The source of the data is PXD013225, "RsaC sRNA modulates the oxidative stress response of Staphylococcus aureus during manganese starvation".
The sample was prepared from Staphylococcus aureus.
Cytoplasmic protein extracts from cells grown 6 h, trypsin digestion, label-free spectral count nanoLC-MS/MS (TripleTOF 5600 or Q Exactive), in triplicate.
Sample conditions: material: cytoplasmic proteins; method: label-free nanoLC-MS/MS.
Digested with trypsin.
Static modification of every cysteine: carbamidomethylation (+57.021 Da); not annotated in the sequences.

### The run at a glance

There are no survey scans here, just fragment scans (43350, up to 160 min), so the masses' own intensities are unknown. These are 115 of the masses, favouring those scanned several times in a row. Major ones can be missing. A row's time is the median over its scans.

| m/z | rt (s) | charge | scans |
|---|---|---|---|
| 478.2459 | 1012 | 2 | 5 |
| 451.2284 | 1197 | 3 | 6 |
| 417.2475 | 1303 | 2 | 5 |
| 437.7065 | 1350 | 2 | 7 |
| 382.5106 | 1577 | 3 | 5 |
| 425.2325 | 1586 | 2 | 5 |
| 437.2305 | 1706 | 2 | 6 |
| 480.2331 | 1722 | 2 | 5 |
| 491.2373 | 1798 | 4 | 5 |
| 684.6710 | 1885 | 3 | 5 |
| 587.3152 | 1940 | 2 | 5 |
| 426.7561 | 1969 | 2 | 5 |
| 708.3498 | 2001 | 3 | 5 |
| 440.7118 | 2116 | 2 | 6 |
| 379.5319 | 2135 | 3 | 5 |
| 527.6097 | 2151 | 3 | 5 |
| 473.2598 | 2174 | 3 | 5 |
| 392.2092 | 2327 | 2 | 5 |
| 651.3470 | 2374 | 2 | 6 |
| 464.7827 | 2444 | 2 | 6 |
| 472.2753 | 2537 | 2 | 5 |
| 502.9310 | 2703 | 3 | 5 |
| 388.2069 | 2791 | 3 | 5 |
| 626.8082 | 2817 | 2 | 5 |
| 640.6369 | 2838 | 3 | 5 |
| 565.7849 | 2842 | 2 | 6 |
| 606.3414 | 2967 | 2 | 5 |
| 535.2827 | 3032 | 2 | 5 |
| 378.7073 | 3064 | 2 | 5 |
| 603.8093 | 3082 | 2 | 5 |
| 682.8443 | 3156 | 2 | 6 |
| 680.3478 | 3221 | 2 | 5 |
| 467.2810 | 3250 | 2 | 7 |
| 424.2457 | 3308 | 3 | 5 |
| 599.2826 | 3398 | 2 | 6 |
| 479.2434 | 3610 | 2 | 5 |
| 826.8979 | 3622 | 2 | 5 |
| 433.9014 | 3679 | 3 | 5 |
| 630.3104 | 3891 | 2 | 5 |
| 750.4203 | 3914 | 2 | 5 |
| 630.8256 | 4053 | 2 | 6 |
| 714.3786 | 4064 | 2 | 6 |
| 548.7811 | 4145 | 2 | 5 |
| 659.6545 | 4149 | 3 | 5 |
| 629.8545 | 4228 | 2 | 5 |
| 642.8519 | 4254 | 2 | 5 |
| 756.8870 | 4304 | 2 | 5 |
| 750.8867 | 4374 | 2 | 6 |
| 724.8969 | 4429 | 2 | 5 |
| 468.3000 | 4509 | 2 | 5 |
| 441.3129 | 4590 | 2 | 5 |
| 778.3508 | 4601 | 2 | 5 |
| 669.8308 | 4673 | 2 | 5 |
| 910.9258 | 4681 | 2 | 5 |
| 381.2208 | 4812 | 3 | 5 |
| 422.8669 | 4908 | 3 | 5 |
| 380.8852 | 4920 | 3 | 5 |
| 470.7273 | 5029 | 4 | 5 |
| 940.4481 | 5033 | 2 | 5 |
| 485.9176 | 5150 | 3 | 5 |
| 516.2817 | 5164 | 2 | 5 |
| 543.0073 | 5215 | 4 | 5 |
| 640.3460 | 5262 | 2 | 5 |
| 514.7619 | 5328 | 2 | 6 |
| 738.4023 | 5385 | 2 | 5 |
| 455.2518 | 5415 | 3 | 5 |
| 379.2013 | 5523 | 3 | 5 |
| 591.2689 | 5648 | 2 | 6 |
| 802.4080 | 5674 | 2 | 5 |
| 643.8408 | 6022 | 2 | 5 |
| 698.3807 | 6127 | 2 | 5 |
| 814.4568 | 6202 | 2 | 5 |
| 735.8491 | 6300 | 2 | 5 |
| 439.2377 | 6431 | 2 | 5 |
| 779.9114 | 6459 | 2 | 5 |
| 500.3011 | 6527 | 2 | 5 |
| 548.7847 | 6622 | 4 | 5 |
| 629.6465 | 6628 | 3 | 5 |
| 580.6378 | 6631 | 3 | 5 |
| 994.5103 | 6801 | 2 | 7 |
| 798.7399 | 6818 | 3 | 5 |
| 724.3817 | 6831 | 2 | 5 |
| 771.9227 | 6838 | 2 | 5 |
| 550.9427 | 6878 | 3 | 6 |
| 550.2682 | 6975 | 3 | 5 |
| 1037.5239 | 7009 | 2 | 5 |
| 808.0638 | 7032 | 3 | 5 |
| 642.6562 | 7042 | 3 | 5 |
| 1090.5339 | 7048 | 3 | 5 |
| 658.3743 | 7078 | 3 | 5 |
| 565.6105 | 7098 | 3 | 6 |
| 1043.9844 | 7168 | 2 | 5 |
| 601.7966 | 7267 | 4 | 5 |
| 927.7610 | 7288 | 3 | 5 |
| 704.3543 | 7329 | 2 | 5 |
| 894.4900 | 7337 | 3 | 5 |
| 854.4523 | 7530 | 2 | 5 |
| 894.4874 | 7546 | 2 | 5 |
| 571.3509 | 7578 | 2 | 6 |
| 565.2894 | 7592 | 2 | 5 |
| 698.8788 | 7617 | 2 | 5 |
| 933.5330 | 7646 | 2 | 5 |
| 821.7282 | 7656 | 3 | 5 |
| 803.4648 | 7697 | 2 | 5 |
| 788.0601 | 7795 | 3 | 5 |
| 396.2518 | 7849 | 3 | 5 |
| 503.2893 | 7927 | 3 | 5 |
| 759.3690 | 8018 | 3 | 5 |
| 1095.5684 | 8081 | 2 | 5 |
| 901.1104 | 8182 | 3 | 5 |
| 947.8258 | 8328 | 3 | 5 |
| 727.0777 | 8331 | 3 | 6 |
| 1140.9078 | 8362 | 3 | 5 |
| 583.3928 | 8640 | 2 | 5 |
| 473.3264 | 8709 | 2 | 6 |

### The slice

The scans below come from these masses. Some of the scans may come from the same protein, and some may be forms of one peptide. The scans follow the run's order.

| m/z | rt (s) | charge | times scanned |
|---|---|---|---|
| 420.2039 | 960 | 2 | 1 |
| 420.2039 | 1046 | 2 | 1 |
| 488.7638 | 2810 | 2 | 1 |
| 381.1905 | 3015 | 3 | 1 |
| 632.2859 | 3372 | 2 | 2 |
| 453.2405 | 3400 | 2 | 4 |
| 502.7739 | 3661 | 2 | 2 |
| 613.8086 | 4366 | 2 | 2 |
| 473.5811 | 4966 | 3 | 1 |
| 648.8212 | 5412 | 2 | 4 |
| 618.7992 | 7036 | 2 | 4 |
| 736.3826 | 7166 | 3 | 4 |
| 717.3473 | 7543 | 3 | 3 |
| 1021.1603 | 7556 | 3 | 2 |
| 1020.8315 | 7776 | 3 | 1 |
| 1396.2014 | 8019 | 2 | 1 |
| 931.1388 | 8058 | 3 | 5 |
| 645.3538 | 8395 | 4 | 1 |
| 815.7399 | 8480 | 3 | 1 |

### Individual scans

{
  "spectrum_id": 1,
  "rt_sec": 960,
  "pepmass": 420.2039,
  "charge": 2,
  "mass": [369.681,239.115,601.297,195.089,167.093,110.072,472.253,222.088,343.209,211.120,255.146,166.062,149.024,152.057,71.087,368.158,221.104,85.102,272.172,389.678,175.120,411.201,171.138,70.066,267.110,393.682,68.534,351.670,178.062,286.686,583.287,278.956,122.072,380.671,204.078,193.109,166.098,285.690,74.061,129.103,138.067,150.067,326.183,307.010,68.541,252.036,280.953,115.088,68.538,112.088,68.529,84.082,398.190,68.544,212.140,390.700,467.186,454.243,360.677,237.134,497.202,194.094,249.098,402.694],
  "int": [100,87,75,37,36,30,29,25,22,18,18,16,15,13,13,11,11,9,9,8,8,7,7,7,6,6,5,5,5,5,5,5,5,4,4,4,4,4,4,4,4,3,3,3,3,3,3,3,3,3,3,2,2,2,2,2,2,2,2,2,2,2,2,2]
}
Best candidate: THEEAPR
ID confidence: very high, 99%
Matched peaks:
175.120 y1
272.172 y2
343.209 y3
472.253 y4
601.297 y5
369.681 y6^2+
239.115 b2
368.158 b3
497.202 b4
255.146 y2-NH3
326.183 y3-NH3
454.243 y4-H2O
583.287 y5-H2O
360.677 y6-H2O^2+
221.104 b2-H2O
74.061 a1
211.120 a2
411.201 prec-H2O^2+
249.098 int. HE-H2O
267.110 int. HE
70.066 P immonium
110.072 H immonium
112.088 R-NH3 immonium

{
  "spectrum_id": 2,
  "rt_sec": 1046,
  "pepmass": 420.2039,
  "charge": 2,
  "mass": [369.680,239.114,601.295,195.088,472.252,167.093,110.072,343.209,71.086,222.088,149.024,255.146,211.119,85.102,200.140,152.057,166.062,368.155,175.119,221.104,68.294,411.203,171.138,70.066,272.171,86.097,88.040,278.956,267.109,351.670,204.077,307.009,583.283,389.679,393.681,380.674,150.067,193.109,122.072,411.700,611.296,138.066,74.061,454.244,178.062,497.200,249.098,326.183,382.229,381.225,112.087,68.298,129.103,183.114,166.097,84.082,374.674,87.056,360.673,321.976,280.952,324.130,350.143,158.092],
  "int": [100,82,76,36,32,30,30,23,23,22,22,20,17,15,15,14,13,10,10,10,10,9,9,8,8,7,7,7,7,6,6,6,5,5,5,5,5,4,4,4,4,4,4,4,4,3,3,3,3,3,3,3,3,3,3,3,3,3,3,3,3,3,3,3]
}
Same precursor as scan 1. Shared peaks include that scan's b3, b4, y1, y2, y3, y4, y5 and y6^2+.
Best candidate: THEEAPR
ID confidence: very high, 99%
Matched peaks:
175.119 y1
272.171 y2
343.209 y3
472.252 y4
601.295 y5
369.680 y6^2+
239.114 b2
368.155 b3
497.200 b4
158.092 y1-NH3
255.146 y2-NH3
326.183 y3-NH3
454.244 y4-H2O
583.283 y5-H2O
360.673 y6-H2O^2+
221.104 b2-H2O
350.143 b3-H2O
74.061 a1
211.119 a2
411.203 prec-H2O^2+
249.098 int. HE-H2O
267.109 int. HE
70.066 P immonium
110.072 H immonium
112.087 R-NH3 immonium

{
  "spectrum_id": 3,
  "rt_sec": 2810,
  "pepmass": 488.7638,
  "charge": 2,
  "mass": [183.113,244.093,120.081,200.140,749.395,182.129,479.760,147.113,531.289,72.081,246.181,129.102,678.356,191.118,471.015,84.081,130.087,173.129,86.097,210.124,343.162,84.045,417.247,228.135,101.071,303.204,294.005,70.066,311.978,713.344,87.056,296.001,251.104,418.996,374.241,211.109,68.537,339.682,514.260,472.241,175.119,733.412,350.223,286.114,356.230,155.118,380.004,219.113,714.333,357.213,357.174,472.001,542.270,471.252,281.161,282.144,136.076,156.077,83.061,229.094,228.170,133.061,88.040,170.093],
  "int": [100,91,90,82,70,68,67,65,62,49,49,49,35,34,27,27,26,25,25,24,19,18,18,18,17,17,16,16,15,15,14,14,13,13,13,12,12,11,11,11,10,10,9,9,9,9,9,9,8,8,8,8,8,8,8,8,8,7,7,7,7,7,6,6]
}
Best candidate: QVAFNNGVK
ID confidence: very high, 99%
Matched peaks:
147.113 y1
246.181 y2
303.204 y3
417.247 y4
531.289 y5
678.356 y6
339.682 y6^2+
749.395 y7
228.135 b2
129.102 y1-H2O
130.087 y1-NH3
228.170 y2-H2O
514.260 y5-NH3
210.124 b2-H2O
211.109 b2-NH3
281.161 b3-H2O
282.144 b3-NH3
542.270 b5-H2O
713.344 b7-H2O
101.071 a1
200.140 a2
479.760 prec-H2O^2+
191.118 int. AF-CO
219.113 int. AF
229.094 int. NN
286.114 int. NNG
72.081 V immonium
84.045 Q-NH3 immonium
84.081 K-NH3 immonium
87.056 N immonium
120.081 F immonium

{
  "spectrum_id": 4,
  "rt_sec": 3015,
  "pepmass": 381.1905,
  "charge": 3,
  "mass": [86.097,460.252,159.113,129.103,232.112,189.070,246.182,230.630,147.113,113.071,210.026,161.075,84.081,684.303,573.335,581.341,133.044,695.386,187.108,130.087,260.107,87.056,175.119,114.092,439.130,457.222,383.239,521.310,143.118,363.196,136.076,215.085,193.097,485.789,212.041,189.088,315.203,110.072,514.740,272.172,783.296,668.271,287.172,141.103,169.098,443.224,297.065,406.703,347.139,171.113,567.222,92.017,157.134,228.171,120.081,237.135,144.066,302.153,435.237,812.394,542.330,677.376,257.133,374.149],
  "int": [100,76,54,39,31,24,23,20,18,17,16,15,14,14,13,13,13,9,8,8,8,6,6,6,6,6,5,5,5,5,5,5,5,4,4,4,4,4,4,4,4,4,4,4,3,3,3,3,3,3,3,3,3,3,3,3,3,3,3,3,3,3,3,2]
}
Best candidate: IDTKYCDVK
ID confidence: very high, 99%
Matched peaks:
147.113 y1
246.182 y2
684.303 y5
812.394 y6
406.703 y6^2+
457.222 y7^2+
514.740 y8^2+
129.103 y1-H2O
130.087 y1-NH3
228.171 y2-H2O
439.130 int. YCD
567.222 int. KYCD
84.081 K-NH3 immonium
86.097 L/I immonium
133.044 C(cam) immonium
136.076 Y immonium
Apparently also in the isolation window: GMLPSTR (2+), giving y1 175.119, b2 189.070, b3 302.153, y3 363.196, y4 460.252, y5 573.335

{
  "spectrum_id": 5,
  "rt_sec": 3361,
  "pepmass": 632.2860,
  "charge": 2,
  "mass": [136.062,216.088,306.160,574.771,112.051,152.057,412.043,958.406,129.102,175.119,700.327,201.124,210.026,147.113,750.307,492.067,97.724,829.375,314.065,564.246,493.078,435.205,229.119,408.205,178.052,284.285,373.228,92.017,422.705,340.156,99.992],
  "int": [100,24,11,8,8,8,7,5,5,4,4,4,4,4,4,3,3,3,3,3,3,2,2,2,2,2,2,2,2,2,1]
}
Best candidate: DIERADEEMR
ID confidence: very high, 99%
Matched peaks:
175.119 y1
306.160 y2
435.205 y3
564.246 y4
750.307 y6
574.771 y9^2+
229.119 b2
700.327 b6
829.375 b7
958.406 b8
340.156 b3-H2O
201.124 a2

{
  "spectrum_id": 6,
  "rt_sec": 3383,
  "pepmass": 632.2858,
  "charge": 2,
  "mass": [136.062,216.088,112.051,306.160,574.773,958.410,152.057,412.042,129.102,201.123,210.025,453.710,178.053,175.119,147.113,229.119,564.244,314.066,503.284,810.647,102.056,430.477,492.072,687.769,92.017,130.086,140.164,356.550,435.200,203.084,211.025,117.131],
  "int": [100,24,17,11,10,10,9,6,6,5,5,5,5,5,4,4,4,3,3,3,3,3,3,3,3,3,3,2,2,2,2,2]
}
The same precursor as scan 5 and at about the same time. Recurring here: that scan's b2, b8, y1, y2, y3, y4 and y9^2+.
Best candidate: DIERADEEMR
ID confidence: very high, 99%
Matched peaks:
175.119 y1
306.160 y2
435.200 y3
564.244 y4
453.710 y7^2+
574.773 y9^2+
229.119 b2
958.410 b8
201.123 a2
102.056 E immonium

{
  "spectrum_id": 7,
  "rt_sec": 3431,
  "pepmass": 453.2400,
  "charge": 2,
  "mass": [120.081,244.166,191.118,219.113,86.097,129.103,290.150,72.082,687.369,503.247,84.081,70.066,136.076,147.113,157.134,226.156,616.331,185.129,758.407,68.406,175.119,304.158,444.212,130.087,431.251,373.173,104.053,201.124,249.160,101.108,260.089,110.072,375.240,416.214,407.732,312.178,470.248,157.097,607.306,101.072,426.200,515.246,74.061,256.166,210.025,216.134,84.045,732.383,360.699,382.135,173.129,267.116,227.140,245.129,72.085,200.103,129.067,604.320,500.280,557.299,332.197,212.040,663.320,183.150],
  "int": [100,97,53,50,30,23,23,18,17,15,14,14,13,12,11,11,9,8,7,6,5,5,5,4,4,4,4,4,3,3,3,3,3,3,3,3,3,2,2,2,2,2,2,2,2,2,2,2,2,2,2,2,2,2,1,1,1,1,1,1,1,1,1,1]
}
Best candidate: FAALSGDPK
ID confidence: very high, 99%
Matched peaks:
147.113 y1
244.166 y2
416.214 y4
503.247 y5
616.331 y6
687.369 y7
758.407 y8
219.113 b2
290.150 b3
129.103 y1-H2O
130.087 y1-NH3
226.156 y2-H2O
227.140 y2-NH3
191.118 a2
157.134 int. AL-CO
173.129 int. LS-CO
185.129 int. AL
201.124 int. LS
256.166 int. AAL
260.089 int. SGD
373.173 int. LSGD
70.066 P immonium
84.081 K-NH3 immonium
86.097 L/I immonium
101.108 K immonium
120.081 F immonium

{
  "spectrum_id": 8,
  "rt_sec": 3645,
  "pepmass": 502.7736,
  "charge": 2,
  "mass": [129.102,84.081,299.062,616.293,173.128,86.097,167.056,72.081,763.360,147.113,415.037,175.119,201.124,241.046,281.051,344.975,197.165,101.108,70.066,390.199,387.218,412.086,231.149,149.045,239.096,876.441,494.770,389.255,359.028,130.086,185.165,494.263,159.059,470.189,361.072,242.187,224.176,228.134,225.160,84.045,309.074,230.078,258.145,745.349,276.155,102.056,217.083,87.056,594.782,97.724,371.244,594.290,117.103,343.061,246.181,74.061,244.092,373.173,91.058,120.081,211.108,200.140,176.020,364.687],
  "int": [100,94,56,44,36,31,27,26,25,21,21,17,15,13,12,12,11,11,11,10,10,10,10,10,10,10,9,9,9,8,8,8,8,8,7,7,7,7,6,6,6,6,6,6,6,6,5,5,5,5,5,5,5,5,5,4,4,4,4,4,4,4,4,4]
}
Best candidate: KLFPENEK
ID confidence: very high, 99%
Matched peaks:
147.113 y1
276.155 y2
390.199 y3
616.293 y5
763.360 y6
876.441 y7
242.187 b2
389.255 b3
129.102 y1-H2O
130.086 y1-NH3
258.145 y2-H2O
373.173 y3-NH3
745.349 y6-H2O
224.176 b2-H2O
225.160 b2-NH3
371.244 b3-H2O
101.108 a1
494.263 prec-NH3^2+
470.189 int. PENE
70.066 P immonium
84.045 E-H2O immonium
84.081 K-NH3 immonium
86.097 L/I immonium
87.056 N immonium
102.056 E immonium
120.081 F immonium

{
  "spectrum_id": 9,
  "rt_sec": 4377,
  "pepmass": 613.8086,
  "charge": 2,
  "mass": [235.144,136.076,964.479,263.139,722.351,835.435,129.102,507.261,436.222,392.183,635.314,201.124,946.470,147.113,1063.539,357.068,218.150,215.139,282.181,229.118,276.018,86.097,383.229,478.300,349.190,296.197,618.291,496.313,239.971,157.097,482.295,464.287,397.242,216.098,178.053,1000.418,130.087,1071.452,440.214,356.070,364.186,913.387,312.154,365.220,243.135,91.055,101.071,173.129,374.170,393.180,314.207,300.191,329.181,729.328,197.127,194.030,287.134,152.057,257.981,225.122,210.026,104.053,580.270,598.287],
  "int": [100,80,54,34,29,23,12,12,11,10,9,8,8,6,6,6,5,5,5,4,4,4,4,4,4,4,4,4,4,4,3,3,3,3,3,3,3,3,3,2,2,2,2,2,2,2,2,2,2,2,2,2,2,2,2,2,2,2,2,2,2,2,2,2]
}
Best candidate: YVELSQASMAK
ID confidence: very high, 99%
Matched peaks:
147.113 y1
218.150 y2
349.190 y3
436.222 y4
507.261 y5
635.314 y6
722.351 y7
835.435 y8
964.479 y9
1063.539 y10
263.139 b2
392.183 b3
129.102 y1-H2O
130.087 y1-NH3
201.124 y2-NH3
618.291 y6-NH3
946.470 y9-H2O
374.170 b3-H2O
235.144 a2
364.186 a3
215.139 int. EL-CO
216.098 int. SQ
225.122 int. EL-H2O
229.118 int. VE
243.135 int. EL
287.134 int. SQA
329.181 int. LSQ
86.097 L/I immonium
101.071 Q immonium
104.053 M immonium
136.076 Y immonium

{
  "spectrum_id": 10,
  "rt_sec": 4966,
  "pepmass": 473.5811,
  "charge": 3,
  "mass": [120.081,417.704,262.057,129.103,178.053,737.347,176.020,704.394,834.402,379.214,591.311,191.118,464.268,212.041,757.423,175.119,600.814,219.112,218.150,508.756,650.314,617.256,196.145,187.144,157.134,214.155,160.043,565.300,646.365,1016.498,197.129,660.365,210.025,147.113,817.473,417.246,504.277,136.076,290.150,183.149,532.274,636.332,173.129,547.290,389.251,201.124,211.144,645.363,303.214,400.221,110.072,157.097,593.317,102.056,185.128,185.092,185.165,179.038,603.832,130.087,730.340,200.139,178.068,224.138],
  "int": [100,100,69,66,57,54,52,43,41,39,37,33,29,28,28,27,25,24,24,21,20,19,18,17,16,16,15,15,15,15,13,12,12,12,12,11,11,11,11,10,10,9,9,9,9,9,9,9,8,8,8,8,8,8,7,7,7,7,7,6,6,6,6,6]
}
Relative to scan 7, this peptide measures about 513.26 Da heavier. The peaks in common include that scan's b2 and b3. Shifted by that mass: that scan's y1 to 660.365 (y5 here), y2 to 757.423 (y6 here), y5 to 1016.498 (y9 here).
Best candidate: FAALSGDPKDIER
ID confidence: very high, 99%
Matched peaks:
175.119 y1
417.246 y3
532.274 y4
660.365 y5
757.423 y6
379.214 y6^2+
1016.498 y9
508.756 y9^2+
565.300 y10^2+
600.814 y11^2+
636.332 y12^2+
219.112 b2
290.150 b3
547.290 b6
400.221 y3-NH3
191.118 a2
102.056 E immonium
120.081 F immonium
Apparently also in the isolation window: QILSDLTR (2+), giving y3 389.251, y4 504.277, y5 591.311, y6 704.394, y7 817.473

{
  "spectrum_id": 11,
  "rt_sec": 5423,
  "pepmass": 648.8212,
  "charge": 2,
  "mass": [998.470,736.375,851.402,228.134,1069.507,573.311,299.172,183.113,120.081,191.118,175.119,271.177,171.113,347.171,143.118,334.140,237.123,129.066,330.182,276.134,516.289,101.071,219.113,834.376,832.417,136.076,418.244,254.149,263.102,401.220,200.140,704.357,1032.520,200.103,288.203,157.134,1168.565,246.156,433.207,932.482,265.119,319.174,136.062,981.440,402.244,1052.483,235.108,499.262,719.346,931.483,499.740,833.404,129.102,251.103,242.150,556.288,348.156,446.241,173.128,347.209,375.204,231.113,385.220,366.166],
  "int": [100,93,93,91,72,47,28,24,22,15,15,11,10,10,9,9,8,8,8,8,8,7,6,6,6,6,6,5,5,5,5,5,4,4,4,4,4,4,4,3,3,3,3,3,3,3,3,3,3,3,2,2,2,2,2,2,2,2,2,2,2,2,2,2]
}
Best candidate: GAVAFDYGNNIR
ID confidence: very high, 99%
Matched peaks:
175.119 y1
288.203 y2
402.244 y3
516.289 y4
573.311 y5
736.375 y6
851.402 y7
998.470 y8
499.740 y8^2+
1069.507 y9
1168.565 y10
129.066 b2
228.134 b3
299.172 b4
446.241 b5
271.177 y2-NH3
385.220 y3-NH3
499.262 y4-NH3
556.288 y5-NH3
719.346 y6-NH3
834.376 y7-NH3
981.440 y8-NH3
1052.483 y9-NH3
101.071 a2
200.140 a3
418.244 a5
143.118 int. AV-CO
171.113 int. AV
191.118 int. AF-CO
219.113 int. AF
235.108 int. FD-CO
242.150 int. AVA
263.102 int. FD
334.140 int. AFD
433.207 int. VAFD
120.081 F immonium
136.076 Y immonium

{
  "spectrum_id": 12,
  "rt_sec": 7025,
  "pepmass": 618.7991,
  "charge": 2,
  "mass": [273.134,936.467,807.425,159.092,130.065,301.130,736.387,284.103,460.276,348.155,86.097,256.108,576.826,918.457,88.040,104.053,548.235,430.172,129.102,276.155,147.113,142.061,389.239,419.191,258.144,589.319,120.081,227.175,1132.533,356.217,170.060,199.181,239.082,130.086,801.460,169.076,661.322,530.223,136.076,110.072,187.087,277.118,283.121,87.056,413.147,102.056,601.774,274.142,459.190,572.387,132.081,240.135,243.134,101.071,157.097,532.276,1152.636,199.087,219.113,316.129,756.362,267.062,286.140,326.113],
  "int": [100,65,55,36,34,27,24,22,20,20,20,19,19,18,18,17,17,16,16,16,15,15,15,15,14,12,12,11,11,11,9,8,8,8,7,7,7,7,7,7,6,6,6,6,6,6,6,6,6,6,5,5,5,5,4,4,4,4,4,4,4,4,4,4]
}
Best candidate: NWEAFEAIEK
ID confidence: very high, 99%
Matched peaks:
147.113 y1
276.155 y2
389.239 y3
460.276 y4
589.319 y5
736.387 y6
807.425 y7
936.467 y8
301.130 b2
430.172 b3
129.102 y1-H2O
130.086 y1-NH3
258.144 y2-H2O
918.457 y8-H2O
283.121 b2-H2O
284.103 b2-NH3
413.147 b3-NH3
87.056 a1
273.134 a2
219.113 int. AF
243.134 int. IE
277.118 int. FE
316.129 int. WE
348.155 int. EAF
419.191 int. AFEA
86.097 L/I immonium
102.056 E immonium
120.081 F immonium
159.092 W immonium

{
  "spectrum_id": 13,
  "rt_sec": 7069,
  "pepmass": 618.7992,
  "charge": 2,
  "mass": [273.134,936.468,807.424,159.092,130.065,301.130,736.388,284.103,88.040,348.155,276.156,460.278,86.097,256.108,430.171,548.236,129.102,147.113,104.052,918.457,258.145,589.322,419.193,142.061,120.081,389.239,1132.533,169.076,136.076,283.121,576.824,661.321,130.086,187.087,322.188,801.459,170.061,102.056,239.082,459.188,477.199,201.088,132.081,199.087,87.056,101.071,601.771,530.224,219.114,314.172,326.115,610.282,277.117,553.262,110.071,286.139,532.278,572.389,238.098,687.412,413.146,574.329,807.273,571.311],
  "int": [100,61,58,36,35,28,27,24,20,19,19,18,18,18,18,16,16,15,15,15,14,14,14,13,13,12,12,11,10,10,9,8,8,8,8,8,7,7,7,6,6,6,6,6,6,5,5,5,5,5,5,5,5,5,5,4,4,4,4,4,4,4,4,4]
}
The same precursor as scan 12. The peaks in common include that scan's y1, y2, y3, y4, y5, y6, y7 and y8.
Best candidate: NWEAFEAIEK
ID confidence: very high, 99%
Matched peaks:
147.113 y1
276.156 y2
389.239 y3
460.278 y4
589.322 y5
736.388 y6
807.424 y7
936.468 y8
301.130 b2
430.171 b3
129.102 y1-H2O
130.086 y1-NH3
258.145 y2-H2O
571.311 y5-H2O
918.457 y8-H2O
553.262 y9-NH3^2+
283.121 b2-H2O
284.103 b2-NH3
413.146 b3-NH3
87.056 a1
273.134 a2
610.282 prec-NH3^2+
201.088 int. EA
219.114 int. AF
277.117 int. FE
314.172 int. EAI
348.155 int. EAF
419.193 int. AFEA
477.199 int. EAFE
86.097 L/I immonium
102.056 E immonium
120.081 F immonium
159.092 W immonium

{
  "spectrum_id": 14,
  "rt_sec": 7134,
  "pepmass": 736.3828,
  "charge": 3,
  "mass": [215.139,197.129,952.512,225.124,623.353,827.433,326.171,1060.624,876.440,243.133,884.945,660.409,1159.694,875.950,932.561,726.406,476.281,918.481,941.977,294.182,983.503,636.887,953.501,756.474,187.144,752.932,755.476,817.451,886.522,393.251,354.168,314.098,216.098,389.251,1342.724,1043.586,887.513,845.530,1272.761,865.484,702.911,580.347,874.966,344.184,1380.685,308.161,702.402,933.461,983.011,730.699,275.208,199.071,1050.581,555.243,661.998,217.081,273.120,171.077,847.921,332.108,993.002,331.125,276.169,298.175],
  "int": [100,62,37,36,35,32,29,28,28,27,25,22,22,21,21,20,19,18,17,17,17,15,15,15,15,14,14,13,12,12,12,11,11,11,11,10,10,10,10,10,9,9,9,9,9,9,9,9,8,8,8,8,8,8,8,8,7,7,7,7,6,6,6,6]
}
Best candidate: ELESDETMLVQSGKPVAVFK
ID confidence: very high, 99%
Matched peaks:
294.182 y2
393.251 y3
197.129 y3^2+
660.409 y6
845.530 y8
932.561 y9
1060.624 y10
1159.694 y11
580.347 y11^2+
1272.761 y12
636.887 y12^2+
702.402 y13^2+
752.932 y14^2+
817.451 y15^2+
874.966 y16^2+
918.481 y17^2+
983.011 y18^2+
243.133 b2
276.169 y2-H2O
1043.586 y10-NH3
225.124 b2-H2O
354.168 b3-H2O
215.139 a2
344.184 a3
730.699 prec-NH3^3+
199.071 int. ES-H2O
216.098 int. QS
217.081 int. ES
273.120 int. QSG
314.098 int. ESD-H2O
332.108 int. ESD

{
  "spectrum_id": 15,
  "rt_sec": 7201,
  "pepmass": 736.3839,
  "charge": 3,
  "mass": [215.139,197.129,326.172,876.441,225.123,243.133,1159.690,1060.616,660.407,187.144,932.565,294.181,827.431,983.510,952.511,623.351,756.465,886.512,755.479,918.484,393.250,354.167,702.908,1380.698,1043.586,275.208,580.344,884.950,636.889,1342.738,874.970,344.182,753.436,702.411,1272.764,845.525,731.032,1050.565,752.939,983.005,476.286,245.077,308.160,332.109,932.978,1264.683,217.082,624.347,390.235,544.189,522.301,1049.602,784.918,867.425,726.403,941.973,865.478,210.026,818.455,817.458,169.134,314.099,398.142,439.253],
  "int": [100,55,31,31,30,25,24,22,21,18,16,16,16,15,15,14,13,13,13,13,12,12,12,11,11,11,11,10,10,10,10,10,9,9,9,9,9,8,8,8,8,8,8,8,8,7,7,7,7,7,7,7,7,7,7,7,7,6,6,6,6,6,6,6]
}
Same precursor as scan 14. The peaks in common include scan 14's y12, y12^2+, y13^2+, y14^2+, y15^2+, y16^2+, y17^2+ and y18^2+.
Best candidate: ELESDETMLVQSGKPVAVFK
ID confidence: very high, 99%
Matched peaks:
294.181 y2
393.250 y3
197.129 y3^2+
660.407 y6
845.525 y8
932.565 y9
1060.616 y10
1159.690 y11
580.344 y11^2+
1272.764 y12
636.889 y12^2+
702.411 y13^2+
752.939 y14^2+
817.458 y15^2+
874.970 y16^2+
918.484 y17^2+
983.005 y18^2+
243.133 b2
1043.586 y10-NH3
522.301 y10-NH3^2+
225.123 b2-H2O
354.167 b3-H2O
215.139 a2
344.182 a3
217.082 int. ES
245.077 int. DE
314.099 int. ESD-H2O
332.109 int. ESD
702.908 y13^2+ M+1
753.436 y14^2+ M+1
983.510 y18^2+ M+1

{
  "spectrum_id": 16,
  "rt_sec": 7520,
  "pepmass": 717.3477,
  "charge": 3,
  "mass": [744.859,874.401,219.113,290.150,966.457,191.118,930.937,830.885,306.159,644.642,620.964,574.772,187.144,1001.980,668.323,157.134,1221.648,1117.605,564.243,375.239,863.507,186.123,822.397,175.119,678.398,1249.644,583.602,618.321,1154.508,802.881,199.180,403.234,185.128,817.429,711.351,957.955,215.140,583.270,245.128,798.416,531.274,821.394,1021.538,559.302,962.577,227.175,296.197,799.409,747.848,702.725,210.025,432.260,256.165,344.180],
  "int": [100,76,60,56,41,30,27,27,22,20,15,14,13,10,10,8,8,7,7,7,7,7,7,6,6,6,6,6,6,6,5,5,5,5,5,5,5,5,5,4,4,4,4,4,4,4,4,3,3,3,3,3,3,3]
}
Compared with scan 10, the neutral mass is about 731.30 Da heavier. Recurring here: scan 10's b2, b3 and y1. Moved by the same mass, divided by the ion's charge: that scan's y6^2+ to 744.859 (y12^2+ here), y9^2+ to 874.401 (y15^2+ here), y10^2+ to 930.937 (y16^2+ here), y11^2+ to 966.457 (y17^2+ here), y12^2+ to 1001.980 (y18^2+ here).
Best candidate: FAALSGDPKDIERADEEMR
ID confidence: very high, 99%
Matched peaks:
175.119 y1
306.159 y2
564.243 y4
574.772 y9^2+
744.859 y12^2+
830.885 y14^2+
874.401 y15^2+
930.937 y16^2+
620.964 y16^3+
966.457 y17^2+
644.642 y17^3+
1001.980 y18^2+
668.323 y18^3+
219.113 b2
290.150 b3
403.234 b4
957.955 y17-NH3^2+
191.118 a2
375.239 a4
157.134 int. AL-CO
185.128 int. AL
256.165 int. AAL

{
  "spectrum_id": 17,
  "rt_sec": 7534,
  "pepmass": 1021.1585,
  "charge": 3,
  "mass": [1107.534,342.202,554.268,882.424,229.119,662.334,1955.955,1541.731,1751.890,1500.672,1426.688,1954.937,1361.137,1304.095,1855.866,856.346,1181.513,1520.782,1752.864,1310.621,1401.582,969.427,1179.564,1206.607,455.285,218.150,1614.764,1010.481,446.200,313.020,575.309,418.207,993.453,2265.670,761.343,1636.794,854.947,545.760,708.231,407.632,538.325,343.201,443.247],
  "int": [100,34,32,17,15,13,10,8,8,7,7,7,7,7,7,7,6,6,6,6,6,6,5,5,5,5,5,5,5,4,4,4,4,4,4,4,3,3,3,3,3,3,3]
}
Best candidate: IDIITDQTSAHDPLN(+0.98)GYVPQGYSVEEAK
ID confidence: high, 90%
Matched peaks:
218.150 y2
575.309 y5
662.334 y6
882.424 y8
1010.481 y9
1107.534 y10
554.268 y10^2+
1206.607 y11
1426.688 y13
1541.731 y14
1304.095 y24^2+
229.119 b2
342.202 b3
455.285 b4
1310.621 b12
1520.782 b14
1855.866 b17
1954.937 b18
993.453 y9-NH3
545.760 y10-NH3^2+
1636.794 y15-H2O
538.325 b5-H2O
443.247 int. DIIT
1955.955 b18 M+1

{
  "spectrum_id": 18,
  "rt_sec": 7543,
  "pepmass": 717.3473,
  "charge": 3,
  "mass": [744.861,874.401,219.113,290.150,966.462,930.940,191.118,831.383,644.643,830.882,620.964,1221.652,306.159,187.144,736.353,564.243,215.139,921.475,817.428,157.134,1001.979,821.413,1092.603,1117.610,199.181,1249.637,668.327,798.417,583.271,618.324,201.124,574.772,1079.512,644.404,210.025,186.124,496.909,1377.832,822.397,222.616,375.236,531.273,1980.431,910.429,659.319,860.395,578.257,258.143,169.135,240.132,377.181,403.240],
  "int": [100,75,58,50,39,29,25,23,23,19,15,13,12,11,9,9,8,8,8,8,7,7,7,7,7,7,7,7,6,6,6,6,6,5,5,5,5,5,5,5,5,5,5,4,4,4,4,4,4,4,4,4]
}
The same precursor as scan 16 and at about the same time. The peaks in common include scan 16's y12^2+, y14^2+, y15^2+, y16^2+, y16^3+, y17^2+, y17^3+ and y18^2+.
Best candidate: FAALSGDPKDIERADEEMR
ID confidence: very high, 99%
Matched peaks:
306.159 y2
564.243 y4
574.772 y9^2+
744.861 y12^2+
830.882 y14^2+
874.401 y15^2+
930.940 y16^2+
620.964 y16^3+
966.462 y17^2+
644.643 y17^3+
1001.979 y18^2+
219.113 b2
290.150 b3
736.353 y12-NH3^2+
191.118 a2
201.124 int. LS
258.143 int. LSG
831.383 y14^2+ M+1

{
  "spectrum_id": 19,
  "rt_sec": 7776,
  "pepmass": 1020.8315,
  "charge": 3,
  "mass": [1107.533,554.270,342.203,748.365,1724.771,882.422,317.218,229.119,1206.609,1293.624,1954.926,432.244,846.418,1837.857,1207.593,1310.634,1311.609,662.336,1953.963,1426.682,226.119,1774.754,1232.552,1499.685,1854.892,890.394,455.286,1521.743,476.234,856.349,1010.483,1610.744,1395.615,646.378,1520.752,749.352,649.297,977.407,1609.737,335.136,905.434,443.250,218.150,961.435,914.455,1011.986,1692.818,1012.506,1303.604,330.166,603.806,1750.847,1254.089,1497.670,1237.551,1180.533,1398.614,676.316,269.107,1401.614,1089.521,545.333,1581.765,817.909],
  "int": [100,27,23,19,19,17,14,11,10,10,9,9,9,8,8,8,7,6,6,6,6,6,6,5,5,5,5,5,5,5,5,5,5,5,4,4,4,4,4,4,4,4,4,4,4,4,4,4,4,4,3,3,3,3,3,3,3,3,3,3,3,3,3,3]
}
Compared with scan 17, this peptide measures about 0.98 Da lighter. Shared peaks include scan 17's y2, y6, y8, y9, y10, y10^2+, y11 and y13. Moved by the same mass, divided by the ion's charge: that scan's b17 to 1854.892, b18 to 1953.963, y24^2+ to 1303.604.
Best candidate: IDIITDQTSAHDPLNGYVPQGYSVEEAK
ID confidence: very high, 99%
Matched peaks:
218.150 y2
476.234 y4
662.336 y6
882.422 y8
1010.483 y9
1107.533 y10
554.270 y10^2+
1206.609 y11
603.806 y11^2+
1426.682 y13
1750.847 y16
1303.604 y24^2+
229.119 b2
342.203 b3
455.286 b4
1310.634 b12
1520.752 b14
817.909 b15^2+
846.418 b16^2+
1854.892 b17
1953.963 b18
330.166 y3-NH3
1089.521 y10-H2O
1837.857 b17-NH3
226.119 int. PQ
335.136 int. NGY
443.250 int. DIIT
Apparently also in the isolation window: SFREEVPEEEYTIDIGK (2+), giving y3 317.218, y4 432.244, y5 545.333, y6 646.378, b5 649.297, b6 748.365, b10 1232.552, y11 1293.624, b11 1395.615, y13 1521.743, b13 1609.737, b14 1724.771

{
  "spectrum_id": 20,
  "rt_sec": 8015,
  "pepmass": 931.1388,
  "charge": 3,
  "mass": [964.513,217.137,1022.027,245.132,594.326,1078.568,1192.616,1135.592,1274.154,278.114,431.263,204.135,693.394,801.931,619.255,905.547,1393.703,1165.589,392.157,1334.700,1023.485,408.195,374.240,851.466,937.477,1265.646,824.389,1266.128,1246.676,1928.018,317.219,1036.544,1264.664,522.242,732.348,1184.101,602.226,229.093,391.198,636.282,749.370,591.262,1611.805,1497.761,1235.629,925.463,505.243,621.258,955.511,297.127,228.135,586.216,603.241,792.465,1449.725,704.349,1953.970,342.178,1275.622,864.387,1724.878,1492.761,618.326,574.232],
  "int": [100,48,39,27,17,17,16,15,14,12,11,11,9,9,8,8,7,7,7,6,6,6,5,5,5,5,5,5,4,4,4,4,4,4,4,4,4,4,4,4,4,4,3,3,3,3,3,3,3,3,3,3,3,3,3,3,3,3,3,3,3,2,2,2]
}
Best candidate: MLYNNLDPEVAERPEDLVVYGGIGK
ID confidence: very high, 99%
Matched peaks:
204.135 y2
317.219 y3
374.240 y4
431.263 y5
594.326 y6
693.394 y7
792.465 y8
905.547 y9
1246.676 y12
801.931 y15^2+
851.466 y16^2+
1928.018 y18
964.513 y18^2+
1022.027 y19^2+
1078.568 y20^2+
1135.592 y21^2+
1192.616 y22^2+
1274.154 y23^2+
245.132 b2
408.195 b3
522.242 b4
636.282 b5
749.370 b6
864.387 b7
955.511 y18-H2O^2+
1184.101 y22-NH3^2+
619.255 b5-NH3
732.348 b6-NH3
217.137 a2
925.463 prec-NH3^3+
228.135 int. NL
229.093 int. NN
278.114 int. YN
342.178 int. NNL
391.198 int. LYN
392.157 int. YNN
505.243 int. LYNN
Apparently also in the isolation window: GNPTVEVEVLTESGAFGR (2+), giving y8 824.389, y9 937.477, y10 1036.544, y11 1165.589, y12 1264.664, y13 1393.703, y14 1492.761

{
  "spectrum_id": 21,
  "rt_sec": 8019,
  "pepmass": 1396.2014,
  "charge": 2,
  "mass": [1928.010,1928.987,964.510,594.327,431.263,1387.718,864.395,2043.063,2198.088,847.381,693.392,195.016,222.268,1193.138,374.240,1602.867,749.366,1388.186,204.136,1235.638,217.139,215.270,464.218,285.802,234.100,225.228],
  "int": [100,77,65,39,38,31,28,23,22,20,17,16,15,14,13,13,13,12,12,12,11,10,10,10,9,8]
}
Same neutral mass as scan 20, at another charge and at about the same time. Recurring here: scan 20's b7, y2, y4, y5, y6, y7, y18 and y18^2+.
Best candidate: MLYNNLDPEVAERPEDLVVYGGIGK
ID confidence: high, 90%
Matched peaks:
204.136 y2
374.240 y4
431.263 y5
594.327 y6
693.392 y7
1602.867 y15
1928.010 y18
964.510 y18^2+
2043.063 y19
749.366 b6
864.395 b7
2198.088 b19
847.381 b7-NH3
217.139 a2

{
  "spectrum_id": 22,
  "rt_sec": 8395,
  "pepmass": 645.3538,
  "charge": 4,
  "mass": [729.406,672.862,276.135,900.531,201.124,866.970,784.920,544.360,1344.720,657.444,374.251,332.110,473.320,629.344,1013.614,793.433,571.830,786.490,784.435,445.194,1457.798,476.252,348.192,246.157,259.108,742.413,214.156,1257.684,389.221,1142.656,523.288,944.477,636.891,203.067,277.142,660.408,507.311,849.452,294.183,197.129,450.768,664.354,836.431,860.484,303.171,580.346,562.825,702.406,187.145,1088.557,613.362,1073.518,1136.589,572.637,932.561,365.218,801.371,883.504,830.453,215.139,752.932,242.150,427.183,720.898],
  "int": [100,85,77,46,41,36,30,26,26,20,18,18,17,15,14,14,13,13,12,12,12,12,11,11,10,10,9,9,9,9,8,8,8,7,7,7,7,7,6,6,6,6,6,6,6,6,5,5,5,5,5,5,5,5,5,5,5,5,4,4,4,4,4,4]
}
Best candidate: TLRELESDETMLVQSGKPVAVFK isolated at M+1
ID confidence: high, 90%
Matched peaks:
294.183 y2
197.129 y3^2+
660.408 y6
932.561 y9
580.346 y11^2+
636.891 y12^2+
702.406 y13^2+
752.932 y14^2+
215.139 b2
613.362 b5
742.413 b6
944.477 b8
1073.518 b9
1142.656 y11-NH3
571.830 y11-NH3^2+
187.145 a2

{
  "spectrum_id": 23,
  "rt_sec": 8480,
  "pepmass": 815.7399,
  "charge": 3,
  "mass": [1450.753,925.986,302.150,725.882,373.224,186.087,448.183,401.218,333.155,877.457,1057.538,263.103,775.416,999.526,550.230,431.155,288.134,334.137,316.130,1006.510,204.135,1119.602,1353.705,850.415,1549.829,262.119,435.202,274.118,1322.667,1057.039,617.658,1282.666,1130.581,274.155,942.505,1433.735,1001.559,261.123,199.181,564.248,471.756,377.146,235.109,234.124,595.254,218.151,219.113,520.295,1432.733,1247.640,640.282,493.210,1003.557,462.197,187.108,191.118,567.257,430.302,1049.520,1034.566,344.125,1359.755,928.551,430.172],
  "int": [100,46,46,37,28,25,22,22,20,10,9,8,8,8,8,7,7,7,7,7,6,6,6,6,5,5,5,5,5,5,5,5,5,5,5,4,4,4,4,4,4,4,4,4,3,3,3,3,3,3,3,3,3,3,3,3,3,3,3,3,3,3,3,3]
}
Best candidate: NAFDFPGFVPAYIRPLFCEGK
ID confidence: very high, 99%
Matched peaks:
204.135 y2
493.210 y4
640.282 y5
850.415 y7
1006.510 y8
1119.602 y9
1282.666 y10
1353.705 y11
1450.753 y12
725.882 y12^2+
1549.829 y13
775.416 y13^2+
877.457 y15^2+
925.986 y16^2+
999.526 y17^2+
1130.581 y19^2+
186.087 b2
333.155 b3
448.183 b4
595.254 b5
1057.039 b18^2+
187.108 y2-NH3
1432.733 y12-H2O
1433.735 y12-NH3
316.130 b3-NH3
430.172 b4-H2O
431.155 b4-NH3
567.257 a5
191.118 int. AF-CO
219.113 int. AF
235.109 int. AY
263.103 int. FD
302.150 int. FPG
401.218 int. PGFV
1057.538 b18^2+ M+1

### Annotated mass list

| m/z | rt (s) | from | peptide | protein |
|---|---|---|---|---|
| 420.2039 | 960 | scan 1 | THEEAPR | hutU |
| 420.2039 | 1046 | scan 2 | THEEAPR | hutU |
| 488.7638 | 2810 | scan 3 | QVAFNNGVK | hutU |
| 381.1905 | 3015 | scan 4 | IDTKYCDVK | hutU |
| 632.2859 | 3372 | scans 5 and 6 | DIERADEEMR | hutU |
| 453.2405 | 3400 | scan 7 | FAALSGDPK | hutU |
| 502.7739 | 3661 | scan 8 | KLFPENEK | hutU |
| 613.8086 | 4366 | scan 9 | YVELSQASMAK | hutU |
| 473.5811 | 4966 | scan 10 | FAALSGDPKDIER | hutU |
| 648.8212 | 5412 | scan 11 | GAVAFDYGNNIR | hutU |
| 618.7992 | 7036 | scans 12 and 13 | NWEAFEAIEK | hutU |
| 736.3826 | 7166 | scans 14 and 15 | ELESDETMLVQSGKPVAVFK | hutU |
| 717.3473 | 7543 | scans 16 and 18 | FAALSGDPKDIERADEEMR | hutU |
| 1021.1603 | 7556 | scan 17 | IDIITDQTSAHDPLN(+0.98)GYVPQGYSVEEAK | hutU |
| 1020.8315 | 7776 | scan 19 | IDIITDQTSAHDPLNGYVPQGYSVEEAK | hutU |
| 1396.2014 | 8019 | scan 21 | MLYNNLDPEVAERPEDLVVYGGIGK | hutU |
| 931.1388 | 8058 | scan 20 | MLYNNLDPEVAERPEDLVVYGGIGK | hutU |
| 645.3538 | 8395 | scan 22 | TLRELESDETMLVQSGKPVAVFK isolated at M+1 | hutU |
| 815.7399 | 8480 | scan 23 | NAFDFPGFVPAYIRPLFCEGK | hutU |

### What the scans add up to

- Scans 1, 2, 3, 4, 5, 6, 7, 8, 9, 10, 11, 12, 13, 14, 15, 16, 17, 18, 19, 20, 21, 22 and 23: 16 peptides of Urocanate hydratase (hutU, Q931G1). These scans cover residues 25-49, 53-92, 199-207, 250-277, 287-297, 309-350 and 355-381 of its 553 residues.